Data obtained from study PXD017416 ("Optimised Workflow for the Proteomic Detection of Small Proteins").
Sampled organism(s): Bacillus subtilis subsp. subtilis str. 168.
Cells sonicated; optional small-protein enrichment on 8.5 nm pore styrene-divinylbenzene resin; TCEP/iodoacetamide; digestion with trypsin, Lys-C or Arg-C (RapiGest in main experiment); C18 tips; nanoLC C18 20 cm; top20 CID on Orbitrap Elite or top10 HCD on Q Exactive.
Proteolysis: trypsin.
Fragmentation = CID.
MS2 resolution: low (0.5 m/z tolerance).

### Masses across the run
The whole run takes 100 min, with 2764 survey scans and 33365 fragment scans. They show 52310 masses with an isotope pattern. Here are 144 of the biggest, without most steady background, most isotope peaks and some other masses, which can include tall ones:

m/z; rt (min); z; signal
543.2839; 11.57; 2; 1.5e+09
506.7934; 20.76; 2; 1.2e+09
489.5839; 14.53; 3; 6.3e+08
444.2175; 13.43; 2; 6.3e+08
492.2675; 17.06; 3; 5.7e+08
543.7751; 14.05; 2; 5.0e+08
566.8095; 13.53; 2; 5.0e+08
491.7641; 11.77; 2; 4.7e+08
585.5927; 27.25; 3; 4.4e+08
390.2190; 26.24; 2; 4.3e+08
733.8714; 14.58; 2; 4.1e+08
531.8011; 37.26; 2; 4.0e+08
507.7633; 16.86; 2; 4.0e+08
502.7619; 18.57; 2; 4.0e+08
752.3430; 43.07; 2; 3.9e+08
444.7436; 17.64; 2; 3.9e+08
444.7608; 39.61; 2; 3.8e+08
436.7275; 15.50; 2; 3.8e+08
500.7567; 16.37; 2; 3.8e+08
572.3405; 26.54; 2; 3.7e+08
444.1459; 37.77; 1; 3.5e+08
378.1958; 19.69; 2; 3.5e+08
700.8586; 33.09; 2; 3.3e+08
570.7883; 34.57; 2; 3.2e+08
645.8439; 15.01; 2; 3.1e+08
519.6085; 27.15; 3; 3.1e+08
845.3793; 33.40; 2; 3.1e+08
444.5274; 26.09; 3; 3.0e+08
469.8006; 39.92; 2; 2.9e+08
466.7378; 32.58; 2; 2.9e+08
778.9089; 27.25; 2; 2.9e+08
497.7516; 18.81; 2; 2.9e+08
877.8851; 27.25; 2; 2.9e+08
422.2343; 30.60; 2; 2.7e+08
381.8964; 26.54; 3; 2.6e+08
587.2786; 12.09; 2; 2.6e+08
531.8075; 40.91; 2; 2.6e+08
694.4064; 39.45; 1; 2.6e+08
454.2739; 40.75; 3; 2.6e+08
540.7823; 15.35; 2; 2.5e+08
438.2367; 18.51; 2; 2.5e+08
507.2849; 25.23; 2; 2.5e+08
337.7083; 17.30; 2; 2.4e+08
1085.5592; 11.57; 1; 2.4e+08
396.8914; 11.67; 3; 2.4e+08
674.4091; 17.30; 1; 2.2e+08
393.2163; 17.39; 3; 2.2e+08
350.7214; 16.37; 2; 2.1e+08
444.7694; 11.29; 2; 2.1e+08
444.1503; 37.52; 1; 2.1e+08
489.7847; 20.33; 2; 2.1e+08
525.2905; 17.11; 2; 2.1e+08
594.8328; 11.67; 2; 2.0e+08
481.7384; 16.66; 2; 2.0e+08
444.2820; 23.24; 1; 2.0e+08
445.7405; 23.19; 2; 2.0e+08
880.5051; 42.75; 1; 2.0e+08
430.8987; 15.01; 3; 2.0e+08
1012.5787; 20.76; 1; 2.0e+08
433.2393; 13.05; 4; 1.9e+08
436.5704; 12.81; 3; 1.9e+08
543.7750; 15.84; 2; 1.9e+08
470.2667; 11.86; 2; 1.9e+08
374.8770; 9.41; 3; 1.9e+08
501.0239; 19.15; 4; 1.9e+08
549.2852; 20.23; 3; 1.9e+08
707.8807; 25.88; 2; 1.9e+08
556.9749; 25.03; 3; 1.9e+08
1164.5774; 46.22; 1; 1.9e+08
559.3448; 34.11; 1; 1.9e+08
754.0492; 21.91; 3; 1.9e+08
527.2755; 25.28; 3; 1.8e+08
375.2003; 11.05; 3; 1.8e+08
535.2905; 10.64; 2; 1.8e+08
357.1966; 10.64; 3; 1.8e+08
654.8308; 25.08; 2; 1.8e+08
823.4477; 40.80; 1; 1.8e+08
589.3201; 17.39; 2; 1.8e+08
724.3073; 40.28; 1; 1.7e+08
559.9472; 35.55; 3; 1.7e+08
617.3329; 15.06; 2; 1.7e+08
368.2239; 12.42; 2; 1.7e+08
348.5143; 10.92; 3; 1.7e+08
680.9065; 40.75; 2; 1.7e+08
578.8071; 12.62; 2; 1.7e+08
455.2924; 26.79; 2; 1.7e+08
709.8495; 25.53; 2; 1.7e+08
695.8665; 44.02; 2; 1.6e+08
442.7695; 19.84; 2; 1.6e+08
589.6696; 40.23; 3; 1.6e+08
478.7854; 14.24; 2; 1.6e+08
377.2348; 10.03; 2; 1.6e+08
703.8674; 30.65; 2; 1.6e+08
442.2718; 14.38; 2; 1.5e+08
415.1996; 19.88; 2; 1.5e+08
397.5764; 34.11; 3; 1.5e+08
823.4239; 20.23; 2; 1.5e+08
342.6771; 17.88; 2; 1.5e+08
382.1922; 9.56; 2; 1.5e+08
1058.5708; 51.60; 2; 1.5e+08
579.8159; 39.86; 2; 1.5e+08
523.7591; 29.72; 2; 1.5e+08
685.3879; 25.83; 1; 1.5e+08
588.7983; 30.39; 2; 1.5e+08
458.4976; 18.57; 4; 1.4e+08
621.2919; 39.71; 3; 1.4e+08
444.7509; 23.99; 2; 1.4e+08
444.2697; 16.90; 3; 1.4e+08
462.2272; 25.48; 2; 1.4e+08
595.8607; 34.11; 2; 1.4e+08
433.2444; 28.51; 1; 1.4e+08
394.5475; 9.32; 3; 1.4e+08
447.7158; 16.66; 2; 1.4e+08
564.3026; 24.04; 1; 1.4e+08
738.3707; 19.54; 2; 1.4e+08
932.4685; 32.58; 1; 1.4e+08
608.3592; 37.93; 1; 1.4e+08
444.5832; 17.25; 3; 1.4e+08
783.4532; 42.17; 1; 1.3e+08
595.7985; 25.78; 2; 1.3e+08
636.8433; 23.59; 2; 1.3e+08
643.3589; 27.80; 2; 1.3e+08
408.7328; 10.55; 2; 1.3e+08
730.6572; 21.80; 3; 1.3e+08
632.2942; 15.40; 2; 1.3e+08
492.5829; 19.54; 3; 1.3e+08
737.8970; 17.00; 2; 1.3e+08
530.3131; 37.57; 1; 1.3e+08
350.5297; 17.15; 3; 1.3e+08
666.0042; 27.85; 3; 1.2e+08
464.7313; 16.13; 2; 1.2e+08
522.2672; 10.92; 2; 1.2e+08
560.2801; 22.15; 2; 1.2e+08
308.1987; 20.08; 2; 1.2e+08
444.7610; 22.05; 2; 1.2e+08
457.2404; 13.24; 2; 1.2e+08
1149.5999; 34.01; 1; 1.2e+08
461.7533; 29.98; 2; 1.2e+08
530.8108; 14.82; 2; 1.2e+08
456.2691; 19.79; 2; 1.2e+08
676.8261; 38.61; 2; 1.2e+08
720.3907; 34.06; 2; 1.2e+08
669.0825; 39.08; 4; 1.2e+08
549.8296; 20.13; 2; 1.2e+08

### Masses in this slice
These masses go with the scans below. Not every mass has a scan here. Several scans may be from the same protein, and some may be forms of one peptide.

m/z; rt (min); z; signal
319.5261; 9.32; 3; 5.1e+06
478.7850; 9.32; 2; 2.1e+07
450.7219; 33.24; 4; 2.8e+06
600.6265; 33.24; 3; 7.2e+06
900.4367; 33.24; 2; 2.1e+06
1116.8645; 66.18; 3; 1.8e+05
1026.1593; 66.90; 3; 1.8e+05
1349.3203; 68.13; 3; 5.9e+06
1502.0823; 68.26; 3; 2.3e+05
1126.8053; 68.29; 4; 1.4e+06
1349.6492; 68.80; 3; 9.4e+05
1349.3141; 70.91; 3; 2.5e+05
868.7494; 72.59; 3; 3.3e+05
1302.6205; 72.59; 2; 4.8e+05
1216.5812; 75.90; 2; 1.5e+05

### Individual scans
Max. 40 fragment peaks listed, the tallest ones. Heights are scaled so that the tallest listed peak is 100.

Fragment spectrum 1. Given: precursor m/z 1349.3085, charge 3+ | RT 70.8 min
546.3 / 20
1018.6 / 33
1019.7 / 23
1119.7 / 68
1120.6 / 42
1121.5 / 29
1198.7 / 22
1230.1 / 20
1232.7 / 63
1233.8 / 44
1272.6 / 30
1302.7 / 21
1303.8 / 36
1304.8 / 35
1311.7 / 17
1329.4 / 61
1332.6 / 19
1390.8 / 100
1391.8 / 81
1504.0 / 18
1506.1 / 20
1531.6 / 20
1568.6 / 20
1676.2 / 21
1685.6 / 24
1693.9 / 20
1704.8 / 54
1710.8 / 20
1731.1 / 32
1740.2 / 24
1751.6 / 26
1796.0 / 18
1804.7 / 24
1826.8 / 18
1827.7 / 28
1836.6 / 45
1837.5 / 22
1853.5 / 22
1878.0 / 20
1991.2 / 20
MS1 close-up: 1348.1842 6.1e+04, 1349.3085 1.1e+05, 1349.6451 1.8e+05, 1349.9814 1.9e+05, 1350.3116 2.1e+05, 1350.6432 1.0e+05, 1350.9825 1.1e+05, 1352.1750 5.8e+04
Plausible peptides:
1. ELVVQAGNTGTQDKATDLQSIQDEISALTDEIDGISNR selected as M+1, 30%
2. ELVVQ[Deamidated]AGNTGTQDKATDLQSIQDEISALTDEIDGISNR, 5%
3. ELVVQAGNTGTQ[Deamidated]DKATDLQSIQDEISALTDEIDGISNR, 5%
4. ELVVQAGNTGTQDKATDLQSIQ[Deamidated]DEISALTDEIDGISNR, 5%
Source protein: Flagellin (hag, P02968), if the peptide is right
Ion assignments (best match):
546.3 / 20 y5
1018.6 / 33 y9
1019.7 / 23 y9 iso1
1119.7 / 68 y10
1120.6 / 42 y10 iso1
1121.5 / 29 unknown
1198.7 / 22 b12
1230.1 / 20 unknown
1232.7 / 63 y11
1233.8 / 44 y11 iso1
1272.6 / 30 unknown
1302.7 / 21 y24^2
1303.8 / 36 y12
1304.8 / 35 y12 iso1
1311.7 / 17 unknown
1329.4 / 61 unknown
1332.6 / 19 unknown
1390.8 / 100 y13
1391.8 / 81 y13 iso1
1504.0 / 18 y14
1506.1 / 20 unknown
1531.6 / 20 unknown
1568.6 / 20 unknown
1676.2 / 21 unknown
1685.6 / 24 unknown
1693.9 / 20 unknown
1704.8 / 54 unknown
1710.8 / 20 unknown
1731.1 / 32 unknown
1740.2 / 24 unknown
1751.6 / 26 unknown
1796.0 / 18 unknown
1804.7 / 24 unknown
1826.8 / 18 b35-18^2
1827.7 / 28 unknown
1836.6 / 45 unknown
1837.5 / 22 unknown
1853.5 / 22 unknown
1878.0 / 20 unknown
1991.2 / 20 unknown

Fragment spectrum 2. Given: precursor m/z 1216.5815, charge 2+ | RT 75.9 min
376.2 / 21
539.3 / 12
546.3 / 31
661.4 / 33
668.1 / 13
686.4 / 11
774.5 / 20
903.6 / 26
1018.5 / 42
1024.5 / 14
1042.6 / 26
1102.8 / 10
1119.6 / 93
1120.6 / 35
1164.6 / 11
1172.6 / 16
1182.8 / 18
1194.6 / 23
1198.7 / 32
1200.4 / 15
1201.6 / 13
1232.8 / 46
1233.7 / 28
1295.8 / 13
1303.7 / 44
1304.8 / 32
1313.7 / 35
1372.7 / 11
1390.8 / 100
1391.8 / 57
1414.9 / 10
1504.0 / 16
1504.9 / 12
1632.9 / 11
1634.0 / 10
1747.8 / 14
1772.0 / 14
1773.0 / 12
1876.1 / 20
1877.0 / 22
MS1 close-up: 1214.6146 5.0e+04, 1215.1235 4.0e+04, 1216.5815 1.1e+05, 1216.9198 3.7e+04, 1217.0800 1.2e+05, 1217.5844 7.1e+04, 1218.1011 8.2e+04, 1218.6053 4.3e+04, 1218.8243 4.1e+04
Plausible peptides:
1. DLQSIQDEISALTDEIDGISNR, 99%
Source protein: Flagellin (hag, P02968)
Ion assignments:
376.2 / 21 y3
539.3 / 12 b5-18
546.3 / 31 y5
661.4 / 33 y6
668.1 / 13 unknown
686.4 / 11 unknown
774.5 / 20 y7
903.6 / 26 y8
1018.5 / 42 y9
1024.5 / 14 b9-18
1042.6 / 26 b9
1102.8 / 10 y20^2
1119.6 / 93 y10
1120.6 / 35 y10 iso1
1164.6 / 11 unknown
1172.6 / 16 unknown
1182.8 / 18 unknown
1194.6 / 23 unknown
1198.7 / 32 unknown
1200.4 / 15 unknown
1201.6 / 13 unknown
1232.8 / 46 y11
1233.7 / 28 y11 iso1
1295.8 / 13 b12-18
1303.7 / 44 y12
1304.8 / 32 y12 iso1
1313.7 / 35 b12
1372.7 / 11 y13-18
1390.8 / 100 y13
1391.8 / 57 y13 iso1
1414.9 / 10 b13
1504.0 / 16 y14
1504.9 / 12 y14 iso1
1632.9 / 11 y15
1634.0 / 10 y15 iso1
1747.8 / 14 y16
1772.0 / 14 b16
1773.0 / 12 b16 iso1
1876.1 / 20 y17
1877.0 / 22 y17 iso1

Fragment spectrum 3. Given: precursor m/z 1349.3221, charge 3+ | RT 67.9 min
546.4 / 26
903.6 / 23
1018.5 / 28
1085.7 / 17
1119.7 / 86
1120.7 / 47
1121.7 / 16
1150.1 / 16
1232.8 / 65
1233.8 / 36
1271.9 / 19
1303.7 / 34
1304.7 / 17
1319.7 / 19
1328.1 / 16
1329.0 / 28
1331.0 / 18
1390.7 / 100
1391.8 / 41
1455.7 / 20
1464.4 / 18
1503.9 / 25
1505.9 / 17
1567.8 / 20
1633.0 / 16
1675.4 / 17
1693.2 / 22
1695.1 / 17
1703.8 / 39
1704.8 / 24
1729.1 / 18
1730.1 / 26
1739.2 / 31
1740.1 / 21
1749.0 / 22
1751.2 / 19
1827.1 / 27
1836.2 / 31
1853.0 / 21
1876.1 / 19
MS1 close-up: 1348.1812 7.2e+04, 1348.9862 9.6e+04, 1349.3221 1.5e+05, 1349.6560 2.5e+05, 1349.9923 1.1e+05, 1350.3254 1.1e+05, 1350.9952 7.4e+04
Plausible peptides:
1. ELVVQAGNTGTQDKATDLQ[Deamidated]SIQDEISALTDEIDGISNR, 35%
2. ELVVQAGNTGTQ[Deamidated]DKATDLQSIQDEISALTDEIDGISNR, 25%
3. ELVVQAGNTGTQDKATDLQSIQ[Deamidated]DEISALTDEIDGISNR, 20%
4. ELVVQAGN[Deamidated]TGTQDKATDLQSIQDEISALTDEIDGISNR, 10%
These differ only in where the modification sits.
Source protein: Flagellin (hag, P02968)
Ion assignments (best match):
546.4 / 26 y5
903.6 / 23 y8
1018.5 / 28 y9
1085.7 / 17 unknown
1119.7 / 86 y10
1120.7 / 47 y10 iso1
1121.7 / 16 unknown
1150.1 / 16 b22^2
1232.8 / 65 y11
1233.8 / 36 y11 iso1
1271.9 / 19 unknown
1303.7 / 34 y12
1304.7 / 17 y12 iso1
1319.7 / 19 b25-18^2
1328.1 / 16 unknown
1329.0 / 28 b25^2
1331.0 / 18 unknown
1390.7 / 100 y13
1391.8 / 41 y13 iso1
1455.7 / 20 b28-18^2 or b28-17^2
1464.4 / 18 b28^2
1503.9 / 25 y14
1505.9 / 17 b29-18^2
1567.8 / 20 y29^2
1633.0 / 16 y15
1675.4 / 17 y31^2
1693.2 / 22 b32^2
1695.1 / 17 y32-18^2
1703.8 / 39 y32^2
1704.8 / 24 unknown
1729.1 / 18 b17
1730.1 / 26 unknown
1739.2 / 31 y33^2
1740.1 / 21 unknown
1749.0 / 22 unknown
1751.2 / 19 b33^2
1827.1 / 27 b35-18^2
1836.2 / 31 b35^2
1853.0 / 21 y35^2
1876.1 / 19 y17

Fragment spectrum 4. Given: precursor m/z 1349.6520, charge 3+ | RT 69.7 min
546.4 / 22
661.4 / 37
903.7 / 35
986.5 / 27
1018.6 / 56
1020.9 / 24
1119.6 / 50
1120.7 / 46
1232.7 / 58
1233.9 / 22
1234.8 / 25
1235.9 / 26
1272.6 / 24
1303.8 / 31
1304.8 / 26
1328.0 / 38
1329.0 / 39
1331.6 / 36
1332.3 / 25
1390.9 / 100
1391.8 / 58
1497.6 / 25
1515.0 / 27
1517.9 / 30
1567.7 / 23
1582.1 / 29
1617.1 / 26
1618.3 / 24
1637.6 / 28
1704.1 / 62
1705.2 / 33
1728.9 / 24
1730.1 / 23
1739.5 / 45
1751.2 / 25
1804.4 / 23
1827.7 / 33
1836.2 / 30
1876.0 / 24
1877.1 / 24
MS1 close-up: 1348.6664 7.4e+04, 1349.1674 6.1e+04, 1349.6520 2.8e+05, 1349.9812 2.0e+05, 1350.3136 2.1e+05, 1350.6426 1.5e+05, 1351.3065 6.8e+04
Plausible peptides:
1. ELVVQ[Deamidated]AGNTGTQDKATDLQ[Deamidated]SIQDEISALTDEIDGISNR, 25%
2. ELVVQ[Deamidated]AGNTGTQ[Deamidated]DKATDLQSIQDEISALTDEIDGISNR, 20%
3. ELVVQAGN[Deamidated]TGTQDKATDLQ[Deamidated]SIQDEISALTDEIDGISNR, 15%
4. ELVVQAGN[Deamidated]TGTQ[Deamidated]DKATDLQSIQDEISALTDEIDGISNR, 15%
These differ only in where the modification sits.
Source protein: Flagellin (hag, P02968), if the peptide is right
Ion assignments (best match):
546.4 / 22 y5
661.4 / 37 y6
903.7 / 35 y8
986.5 / 27 b19^2
1018.6 / 56 y9
1020.9 / 24 unknown
1119.6 / 50 y10
1120.7 / 46 unknown
1232.7 / 58 y11
1233.9 / 22 y11 iso1
1234.8 / 25 unknown
1235.9 / 26 unknown
1272.6 / 24 b24^2
1303.8 / 31 y12
1304.8 / 26 y12 iso1
1328.0 / 38 unknown
1329.0 / 39 b25^2
1331.6 / 36 unknown
1332.3 / 25 unknown
1390.9 / 100 y13
1391.8 / 58 y13 iso1
1497.6 / 25 unknown
1515.0 / 27 unknown
1517.9 / 30 unknown
1567.7 / 23 y29^2
1582.1 / 29 unknown
1617.1 / 26 unknown
1618.3 / 24 unknown
1637.6 / 28 b31^2
1704.1 / 62 y32^2
1705.2 / 33 unknown
1728.9 / 24 unknown
1730.1 / 23 unknown
1739.5 / 45 y33^2
1751.2 / 25 b33^2
1804.4 / 23 unknown
1827.7 / 33 b35-18^2
1836.2 / 30 b35^2
1876.0 / 24 y17
1877.1 / 24 y17 iso1

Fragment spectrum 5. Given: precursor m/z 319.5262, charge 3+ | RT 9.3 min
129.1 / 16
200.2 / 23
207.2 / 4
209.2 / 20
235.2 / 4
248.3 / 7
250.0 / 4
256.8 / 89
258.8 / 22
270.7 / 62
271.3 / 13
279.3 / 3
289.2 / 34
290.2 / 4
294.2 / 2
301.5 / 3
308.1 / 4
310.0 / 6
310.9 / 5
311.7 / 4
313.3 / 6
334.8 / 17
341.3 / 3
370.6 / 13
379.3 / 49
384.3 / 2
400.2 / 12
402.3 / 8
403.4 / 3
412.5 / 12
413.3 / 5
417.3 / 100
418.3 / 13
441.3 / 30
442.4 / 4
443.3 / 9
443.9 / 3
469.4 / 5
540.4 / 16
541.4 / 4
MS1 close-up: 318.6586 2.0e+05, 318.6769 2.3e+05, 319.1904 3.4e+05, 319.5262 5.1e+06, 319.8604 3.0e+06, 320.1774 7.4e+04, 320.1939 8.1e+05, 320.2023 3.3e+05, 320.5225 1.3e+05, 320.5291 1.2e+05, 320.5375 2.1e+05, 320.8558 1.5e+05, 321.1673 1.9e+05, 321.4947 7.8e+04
Plausible peptides:
1. AKLGAVQNR, 99%
Source protein: Flagellin (hag, P02968) (or a close relative)
Ion assignments:
129.1 / 16 unknown
200.2 / 23 b2
207.2 / 4 unknown
209.2 / 20 y3^2
235.2 / 4 unknown
248.3 / 7 unknown
250.0 / 4 unknown
256.8 / 89 unknown
258.8 / 22 y4^2
270.7 / 62 b6^2
271.3 / 13 unknown
279.3 / 3 unknown
289.2 / 34 y2
290.2 / 4 unknown
294.2 / 2 y5^2
301.5 / 3 unknown
308.1 / 4 unknown
310.0 / 6 unknown
310.9 / 5 unknown
311.7 / 4 unknown
313.3 / 6 b3
334.8 / 17 b7^2
341.3 / 3 unknown
370.6 / 13 unknown
379.3 / 49 y7^2
384.3 / 2 unknown
400.2 / 12 y3-17
402.3 / 8 unknown
403.4 / 3 unknown
412.5 / 12 unknown
413.3 / 5 unknown
417.3 / 100 y3
418.3 / 13 y3 iso1
441.3 / 30 b5
442.4 / 4 b5 iso1
443.3 / 9 y8^2
443.9 / 3 unknown
469.4 / 5 unknown
540.4 / 16 b6
541.4 / 4 b6 iso1

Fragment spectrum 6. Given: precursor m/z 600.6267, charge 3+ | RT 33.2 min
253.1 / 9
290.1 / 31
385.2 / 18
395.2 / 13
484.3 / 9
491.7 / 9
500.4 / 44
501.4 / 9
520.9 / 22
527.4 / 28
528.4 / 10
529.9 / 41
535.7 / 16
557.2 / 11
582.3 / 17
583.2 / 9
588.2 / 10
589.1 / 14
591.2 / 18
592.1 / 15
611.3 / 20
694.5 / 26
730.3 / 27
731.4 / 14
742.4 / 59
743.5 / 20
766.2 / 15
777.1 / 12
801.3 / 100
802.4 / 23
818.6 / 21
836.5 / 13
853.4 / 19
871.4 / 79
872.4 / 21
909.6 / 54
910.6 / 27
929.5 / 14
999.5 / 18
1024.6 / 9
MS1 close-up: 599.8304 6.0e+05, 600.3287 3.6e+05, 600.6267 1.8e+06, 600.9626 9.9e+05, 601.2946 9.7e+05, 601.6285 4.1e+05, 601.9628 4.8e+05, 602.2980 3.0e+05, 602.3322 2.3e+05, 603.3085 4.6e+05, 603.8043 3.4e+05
Plausible peptides:
1. IRDVDMAKEMSEFTK, 99%
Source protein: Flagellin (hag, P02968) (or a close relative)
Ion assignments:
253.1 / 9 b2-17
290.1 / 31 unknown
385.2 / 18 b3
395.2 / 13 y3
484.3 / 9 b4
491.7 / 9 unknown
500.4 / 44 y8^2
501.4 / 9 unknown
520.9 / 22 b9-18^2
527.4 / 28 unknown
528.4 / 10 unknown
529.9 / 41 b9^2
535.7 / 16 y9^2
557.2 / 11 unknown
582.3 / 17 b5-17
583.2 / 9 unknown
588.2 / 10 unknown
589.1 / 14 unknown
591.2 / 18 unknown
592.1 / 15 unknown
611.3 / 20 y5
694.5 / 26 b12-18^2
730.3 / 27 b6
731.4 / 14 b6 iso1
742.4 / 59 y6
743.5 / 20 y6 iso1
766.2 / 15 y13^2
777.1 / 12 b13^2
801.3 / 100 b7
802.4 / 23 b7 iso1
818.6 / 21 b14-18^2
836.5 / 13 unknown
853.4 / 19 unknown
871.4 / 79 y7
872.4 / 21 y7 iso1
909.6 / 54 unknown
910.6 / 27 unknown
929.5 / 14 b8
999.5 / 18 y8
1024.6 / 9 unknown

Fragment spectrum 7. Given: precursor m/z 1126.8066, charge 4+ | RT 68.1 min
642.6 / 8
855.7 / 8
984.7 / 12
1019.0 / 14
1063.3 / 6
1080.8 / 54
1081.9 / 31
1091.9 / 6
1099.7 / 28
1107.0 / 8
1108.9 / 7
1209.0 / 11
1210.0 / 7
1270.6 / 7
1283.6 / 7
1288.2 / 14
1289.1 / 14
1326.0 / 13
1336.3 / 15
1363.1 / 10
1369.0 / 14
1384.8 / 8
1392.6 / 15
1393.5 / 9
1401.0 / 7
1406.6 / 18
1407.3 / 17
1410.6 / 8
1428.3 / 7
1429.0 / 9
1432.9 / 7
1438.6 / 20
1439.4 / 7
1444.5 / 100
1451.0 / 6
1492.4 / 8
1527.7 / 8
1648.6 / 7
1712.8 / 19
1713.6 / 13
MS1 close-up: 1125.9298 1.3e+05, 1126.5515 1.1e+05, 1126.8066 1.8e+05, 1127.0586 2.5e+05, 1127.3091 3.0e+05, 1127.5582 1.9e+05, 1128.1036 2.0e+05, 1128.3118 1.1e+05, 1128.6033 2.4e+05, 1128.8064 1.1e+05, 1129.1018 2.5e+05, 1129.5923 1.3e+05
Plausible peptides:
1. DVDMAKEMSEFTKN[Deamidated]NILSQASQAMLAQANQQPQNVLQLLR, 30%
2. DVDMAKEMSEFTKNN[Deamidated]ILSQASQAMLAQANQQPQNVLQLLR, 25%
3. DVDMAKEMSEFTKNNILSQ[Deamidated]ASQAMLAQANQQPQNVLQLLR, 20%
4. DVDMAKEMSEFTKNNILSQASQ[Deamidated]AMLAQANQQPQNVLQLLR, 10%
These differ only in where the modification sits.
Source protein: Flagellin (hag, P02968)
Ion assignments (best match):
642.6 / 8 unknown
855.7 / 8 y7
984.7 / 12 b17^2
1019.0 / 14 y18^2 or b28^3
1063.3 / 6 unknown
1080.8 / 54 y9
1081.9 / 31 y9 iso1
1091.9 / 6 unknown
1099.7 / 28 unknown
1107.0 / 8 unknown
1108.9 / 7 unknown
1209.0 / 11 y10
1210.0 / 7 y10 iso1
1270.6 / 7 b23^2
1283.6 / 7 b11
1288.2 / 14 unknown
1289.1 / 14 unknown
1326.0 / 13 y24^2
1336.3 / 15 b24^2
1363.1 / 10 unknown
1369.0 / 14 b37^3
1384.8 / 8 b12
1392.6 / 15 b25^2 or y37^3
1393.5 / 9 unknown
1401.0 / 7 unknown
1406.6 / 18 b38^3
1407.3 / 17 unknown
1410.6 / 8 unknown
1428.3 / 7 b26^2
1429.0 / 9 unknown
1432.9 / 7 y12-18
1438.6 / 20 unknown
1439.4 / 7 unknown
1444.5 / 100 b39^3
1451.0 / 6 y12
1492.4 / 8 b27^2
1527.7 / 8 b28^2
1648.6 / 7 unknown
1712.8 / 19 b31^2
1713.6 / 13 unknown

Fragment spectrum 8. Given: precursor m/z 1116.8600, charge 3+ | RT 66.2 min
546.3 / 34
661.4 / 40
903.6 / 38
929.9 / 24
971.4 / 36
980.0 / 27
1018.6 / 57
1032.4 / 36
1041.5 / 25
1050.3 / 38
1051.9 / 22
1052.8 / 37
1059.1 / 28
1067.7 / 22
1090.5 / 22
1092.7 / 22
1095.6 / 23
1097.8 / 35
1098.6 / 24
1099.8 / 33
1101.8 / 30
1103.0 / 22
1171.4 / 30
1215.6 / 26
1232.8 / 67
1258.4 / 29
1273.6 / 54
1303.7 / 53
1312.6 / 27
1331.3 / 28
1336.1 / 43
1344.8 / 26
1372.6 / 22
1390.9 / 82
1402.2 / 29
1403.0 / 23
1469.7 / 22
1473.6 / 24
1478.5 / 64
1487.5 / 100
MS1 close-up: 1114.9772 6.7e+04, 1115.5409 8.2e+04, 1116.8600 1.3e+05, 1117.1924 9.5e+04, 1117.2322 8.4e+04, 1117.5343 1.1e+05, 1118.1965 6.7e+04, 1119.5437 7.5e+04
Relative to scan 2, the neutral mass is about 916.41 Da heavier. Shared peaks include scan 2's y5, y6, y8, y9, y11, y12 and y13.
Plausible peptides:
1. NTGTQDKATDLQSIQDEISALTDEIDGISNR, 90%
Source protein: Flagellin (hag, P02968)
Ion assignments:
546.3 / 34 y5
661.4 / 40 y6
903.6 / 38 y8
929.9 / 24 unknown
971.4 / 36 unknown
980.0 / 27 b18^2
1018.6 / 57 y9
1032.4 / 36 b10
1041.5 / 25 unknown
1050.3 / 38 b20-18^2
1051.9 / 22 unknown
1052.8 / 37 unknown
1059.1 / 28 b20^2
1067.7 / 22 unknown
1090.5 / 22 unknown
1092.7 / 22 unknown
1095.6 / 23 unknown
1097.8 / 35 unknown
1098.6 / 24 unknown
1099.8 / 33 unknown
1101.8 / 30 unknown
1103.0 / 22 unknown
1171.4 / 30 unknown
1215.6 / 26 unknown
1232.8 / 67 y11
1258.4 / 29 y23-18^2
1273.6 / 54 b12
1303.7 / 53 y12
1312.6 / 27 unknown
1331.3 / 28 unknown
1336.1 / 43 unknown
1344.8 / 26 b25^2
1372.6 / 22 y13-18
1390.9 / 82 y13
1402.2 / 29 b26^2
1403.0 / 23 unknown
1469.7 / 22 unknown
1473.6 / 24 b14
1478.5 / 64 b28-18^2
1487.5 / 100 b28^2

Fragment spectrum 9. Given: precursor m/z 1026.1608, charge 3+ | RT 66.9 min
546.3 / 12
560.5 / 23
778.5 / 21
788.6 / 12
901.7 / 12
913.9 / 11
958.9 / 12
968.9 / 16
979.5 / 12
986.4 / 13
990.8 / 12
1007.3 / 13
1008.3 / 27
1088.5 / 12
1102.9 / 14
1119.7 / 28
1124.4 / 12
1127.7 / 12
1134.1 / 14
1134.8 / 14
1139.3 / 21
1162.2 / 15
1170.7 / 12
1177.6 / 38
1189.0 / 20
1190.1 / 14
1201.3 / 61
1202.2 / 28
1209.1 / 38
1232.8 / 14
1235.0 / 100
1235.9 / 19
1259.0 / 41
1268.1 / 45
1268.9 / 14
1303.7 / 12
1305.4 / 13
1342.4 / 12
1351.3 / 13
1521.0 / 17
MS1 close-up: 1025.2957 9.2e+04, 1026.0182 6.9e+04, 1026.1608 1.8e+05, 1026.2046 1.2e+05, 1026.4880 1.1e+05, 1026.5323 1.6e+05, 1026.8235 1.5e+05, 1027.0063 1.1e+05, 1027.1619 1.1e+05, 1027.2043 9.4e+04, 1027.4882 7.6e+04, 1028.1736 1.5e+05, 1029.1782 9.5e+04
Compared with scan 8, the neutral mass is about 272.10 Da lighter. Recurring here: scan 8's y5, y11 and y12. Shifted by that mass, divided by the ion's charge: that scan's b28^2 to 1351.3 (b25^2 here).
Plausible peptides:
1. TQDKATDLQSIQDEISALTDEIDGISNR, 90%
Source protein: Flagellin (hag, P02968)
Ion assignments:
546.3 / 12 y5
560.5 / 23 y10^2
778.5 / 21 b14-18^2
788.6 / 12 unknown
901.7 / 12 unknown
913.9 / 11 unknown
958.9 / 12 unknown
968.9 / 16 unknown
979.5 / 12 b18^2
986.4 / 13 unknown
990.8 / 12 unknown
1007.3 / 13 unknown
1008.3 / 27 unknown
1088.5 / 12 b10
1102.9 / 14 y20^2
1119.7 / 28 y10
1124.4 / 12 unknown
1127.7 / 12 unknown
1134.1 / 14 unknown
1134.8 / 14 unknown
1139.3 / 21 unknown
1162.2 / 15 unknown
1170.7 / 12 unknown
1177.6 / 38 unknown
1189.0 / 20 unknown
1190.1 / 14 unknown
1201.3 / 61 unknown
1202.2 / 28 unknown
1209.1 / 38 unknown
1232.8 / 14 y11
1235.0 / 100 unknown
1235.9 / 19 unknown
1259.0 / 41 unknown
1268.1 / 45 unknown
1268.9 / 14 unknown
1303.7 / 12 y12
1305.4 / 13 unknown
1342.4 / 12 b25-18^2
1351.3 / 13 b25^2
1521.0 / 17 unknown

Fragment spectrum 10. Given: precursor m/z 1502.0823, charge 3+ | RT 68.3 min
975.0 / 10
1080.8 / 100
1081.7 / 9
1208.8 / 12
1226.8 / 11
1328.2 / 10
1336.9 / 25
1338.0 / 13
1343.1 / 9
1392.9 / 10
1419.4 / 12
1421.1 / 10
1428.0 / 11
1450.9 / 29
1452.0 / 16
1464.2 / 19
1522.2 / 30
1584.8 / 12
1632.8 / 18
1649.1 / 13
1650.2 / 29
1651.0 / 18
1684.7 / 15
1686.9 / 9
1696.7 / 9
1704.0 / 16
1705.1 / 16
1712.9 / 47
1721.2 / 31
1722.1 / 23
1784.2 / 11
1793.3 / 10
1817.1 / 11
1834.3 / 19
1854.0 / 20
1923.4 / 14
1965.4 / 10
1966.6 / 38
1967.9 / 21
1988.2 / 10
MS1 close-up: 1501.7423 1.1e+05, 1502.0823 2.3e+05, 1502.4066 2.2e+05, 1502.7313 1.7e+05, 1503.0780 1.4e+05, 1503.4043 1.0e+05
Plausible peptides:
1. DVDMAKEMSEFTKNN[Deamidated]ILSQASQAMLAQANQQPQNVLQLLR, 15%
2. DVDMAKEMSEFTKN[Deamidated]NILSQASQAMLAQANQQPQNVLQLLR, 15%
3. DVDMAKEMSEFTKNNILSQ[Deamidated]ASQAMLAQANQQPQNVLQLLR, 15%
4. DVDMAKEMSEFTKNNILSQASQ[Deamidated]AMLAQANQQPQNVLQLLR, 15%
These differ only in where the modification sits.
Source protein: Flagellin (hag, P02968), if the peptide is right
Ion assignments (best match):
975.0 / 10 unknown
1080.8 / 100 y9
1081.7 / 9 y9 iso1
1208.8 / 12 y10
1226.8 / 11 unknown
1328.2 / 10 unknown
1336.9 / 25 y11
1338.0 / 13 y11 iso1
1343.1 / 9 unknown
1392.9 / 10 b25^2
1419.4 / 12 b26-18^2
1421.1 / 10 unknown
1428.0 / 11 unknown
1450.9 / 29 y12
1452.0 / 16 y12 iso1
1464.2 / 19 y39^3
1522.2 / 30 y13
1584.8 / 12 b29^2
1632.8 / 18 unknown
1649.1 / 13 b30^2
1650.2 / 29 y14
1651.0 / 18 y14 iso1
1684.7 / 15 unknown
1686.9 / 9 unknown
1696.7 / 9 unknown
1704.0 / 16 y15-17 or b31-18^2
1705.1 / 16 unknown
1712.9 / 47 b31^2
1721.2 / 31 y15
1722.1 / 23 y15 iso1
1784.2 / 11 y32-18^2
1793.3 / 10 y32^2
1817.1 / 11 unknown
1834.3 / 19 y16
1854.0 / 20 unknown
1923.4 / 14 y34^2 or b35-18^2
1965.4 / 10 y17
1966.6 / 38 unknown
1967.9 / 21 b17
1988.2 / 10 unknown

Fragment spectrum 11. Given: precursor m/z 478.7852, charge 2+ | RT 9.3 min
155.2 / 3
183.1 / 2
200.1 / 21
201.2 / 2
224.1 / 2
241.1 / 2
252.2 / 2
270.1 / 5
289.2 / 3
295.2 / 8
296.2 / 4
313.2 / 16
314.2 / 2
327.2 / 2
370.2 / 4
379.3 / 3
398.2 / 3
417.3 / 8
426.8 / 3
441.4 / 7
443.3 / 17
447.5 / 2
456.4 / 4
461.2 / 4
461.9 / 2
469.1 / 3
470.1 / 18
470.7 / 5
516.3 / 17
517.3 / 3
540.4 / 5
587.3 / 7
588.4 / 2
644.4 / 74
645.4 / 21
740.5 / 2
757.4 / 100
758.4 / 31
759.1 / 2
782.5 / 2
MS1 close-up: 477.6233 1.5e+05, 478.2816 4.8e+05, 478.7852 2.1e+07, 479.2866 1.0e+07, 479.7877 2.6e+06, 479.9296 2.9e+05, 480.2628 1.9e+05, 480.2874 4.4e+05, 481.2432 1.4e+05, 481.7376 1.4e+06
The same neutral mass as scan 5, at another charge and at about the same time. Shared peaks include scan 5's b2, b3, b5, b6, y2, y3, y7^2 and y8^2.
Plausible peptides:
1. AKLGAVQNR, 99%
Source protein: Flagellin (hag, P02968) (or a close relative)
Ion assignments:
155.2 / 3 unknown
183.1 / 2 b2-17
200.1 / 21 b2
201.2 / 2 unknown
224.1 / 2 unknown
241.1 / 2 unknown
252.2 / 2 unknown
270.1 / 5 unknown
289.2 / 3 y2
295.2 / 8 b3-18
296.2 / 4 unknown
313.2 / 16 b3
314.2 / 2 unknown
327.2 / 2 unknown
370.2 / 4 b4
379.3 / 3 y7^2
398.2 / 3 unknown
417.3 / 8 y3
426.8 / 3 unknown
441.4 / 7 b5
443.3 / 17 y8^2
447.5 / 2 unknown
456.4 / 4 unknown
461.2 / 4 unknown
461.9 / 2 unknown
469.1 / 3 unknown
470.1 / 18 prec-18^2
470.7 / 5 unknown
516.3 / 17 y4
517.3 / 3 y4 iso1
540.4 / 5 b6
587.3 / 7 y5
588.4 / 2 y5 iso1
644.4 / 74 y6
645.4 / 21 y6 iso1
740.5 / 2 unknown
757.4 / 100 y7
758.4 / 31 y7 iso1
759.1 / 2 unknown
782.5 / 2 b8

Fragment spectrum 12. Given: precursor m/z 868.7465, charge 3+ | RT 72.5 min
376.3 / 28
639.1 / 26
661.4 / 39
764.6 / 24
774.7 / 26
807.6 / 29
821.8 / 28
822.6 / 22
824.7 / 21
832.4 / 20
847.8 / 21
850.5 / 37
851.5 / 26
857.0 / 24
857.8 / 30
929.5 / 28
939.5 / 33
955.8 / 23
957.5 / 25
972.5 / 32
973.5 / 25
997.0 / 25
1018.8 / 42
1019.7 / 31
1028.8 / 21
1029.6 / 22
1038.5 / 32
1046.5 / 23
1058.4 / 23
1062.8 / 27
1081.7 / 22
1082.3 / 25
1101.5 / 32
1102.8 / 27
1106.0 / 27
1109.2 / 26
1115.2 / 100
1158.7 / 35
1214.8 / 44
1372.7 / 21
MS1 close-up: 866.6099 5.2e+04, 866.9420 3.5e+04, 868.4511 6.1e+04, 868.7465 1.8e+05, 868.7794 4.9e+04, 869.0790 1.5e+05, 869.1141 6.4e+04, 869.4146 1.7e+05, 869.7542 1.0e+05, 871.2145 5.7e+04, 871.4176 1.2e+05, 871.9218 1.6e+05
Relative to scan 2, this peptide measures about 172.07 Da heavier. Recurring here: that scan's y3, y6, y7, y9 and y20^2. Shifted by that mass: that scan's b9 to 1214.8 (b11 here).
Plausible peptides:
1. ATDLQSIQDEISALTDEIDGISNR, 99%
Source protein: Flagellin (hag, P02968)
Ion assignments:
376.3 / 28 y3
639.1 / 26 unknown
661.4 / 39 y6
764.6 / 24 unknown
774.7 / 26 y7
807.6 / 29 unknown
821.8 / 28 unknown
822.6 / 22 unknown
824.7 / 21 unknown
832.4 / 20 unknown
847.8 / 21 unknown
850.5 / 37 unknown
851.5 / 26 unknown
857.0 / 24 unknown
857.8 / 30 b8
929.5 / 28 unknown
939.5 / 33 unknown
955.8 / 23 unknown
957.5 / 25 unknown
972.5 / 32 b9 or b18^2
973.5 / 25 unknown
997.0 / 25 unknown
1018.8 / 42 y9
1019.7 / 31 y9 iso1
1028.8 / 21 unknown
1029.6 / 22 unknown
1038.5 / 32 y19^2
1046.5 / 23 unknown
1058.4 / 23 unknown
1062.8 / 27 unknown
1081.7 / 22 unknown
1082.3 / 25 unknown
1101.5 / 32 b10
1102.8 / 27 y20^2
1106.0 / 27 unknown
1109.2 / 26 unknown
1115.2 / 100 b21^2
1158.7 / 35 b22^2
1214.8 / 44 b11
1372.7 / 21 b13

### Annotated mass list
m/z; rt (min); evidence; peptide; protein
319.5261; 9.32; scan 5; AKLGAVQNR; hag (or a close relative)
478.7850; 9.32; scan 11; AKLGAVQNR; hag (or a close relative)
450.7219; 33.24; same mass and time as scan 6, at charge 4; IRDVDMAKEMSEFTK; hag (or a close relative)
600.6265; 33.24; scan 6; IRDVDMAKEMSEFTK; hag (or a close relative)
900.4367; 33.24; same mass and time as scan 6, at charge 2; IRDVDMAKEMSEFTK; hag (or a close relative)
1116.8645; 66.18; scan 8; NTGTQDKATDLQSIQDEISALTDEIDGISNR; hag
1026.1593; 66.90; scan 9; TQDKATDLQSIQDEISALTDEIDGISNR; hag
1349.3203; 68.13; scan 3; ELVVQAGNTGTQDKATDLQ[Deamidated]SIQDEISALTDEIDGISNR (site uncertain); hag
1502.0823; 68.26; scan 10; DVDMAKEMSEFTKNN[Deamidated]ILSQASQAMLAQANQQPQNVLQLLR (only a guess); hag, if the peptide is right
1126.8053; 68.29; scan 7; DVDMAKEMSEFTKN[Deamidated]NILSQASQAMLAQANQQPQNVLQLLR (site uncertain); hag
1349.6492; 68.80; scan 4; ELVVQ[Deamidated]AGNTGTQDKATDLQ[Deamidated]SIQDEISALTDEIDGISNR (only a guess); hag, if the peptide is right
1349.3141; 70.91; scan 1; ELVVQAGNTGTQDKATDLQSIQDEISALTDEIDGISNR selected as M+1 (only a guess); hag, if the peptide is right
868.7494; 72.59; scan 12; ATDLQSIQDEISALTDEIDGISNR; hag
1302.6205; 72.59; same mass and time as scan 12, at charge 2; ATDLQSIQDEISALTDEIDGISNR; hag
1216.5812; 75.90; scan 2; DLQSIQDEISALTDEIDGISNR; hag

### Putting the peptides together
- Scans 2, 3, 5, 6, 7, 8, 9, 11 and 12: 8 peptides of Flagellin (hag, P02968). These scans cover residues 92-129, 233-241 and 263-304 of its 304 residues. 2 of the peptides could also come from a close relative. Scans 1, 4 and 10 may belong here too.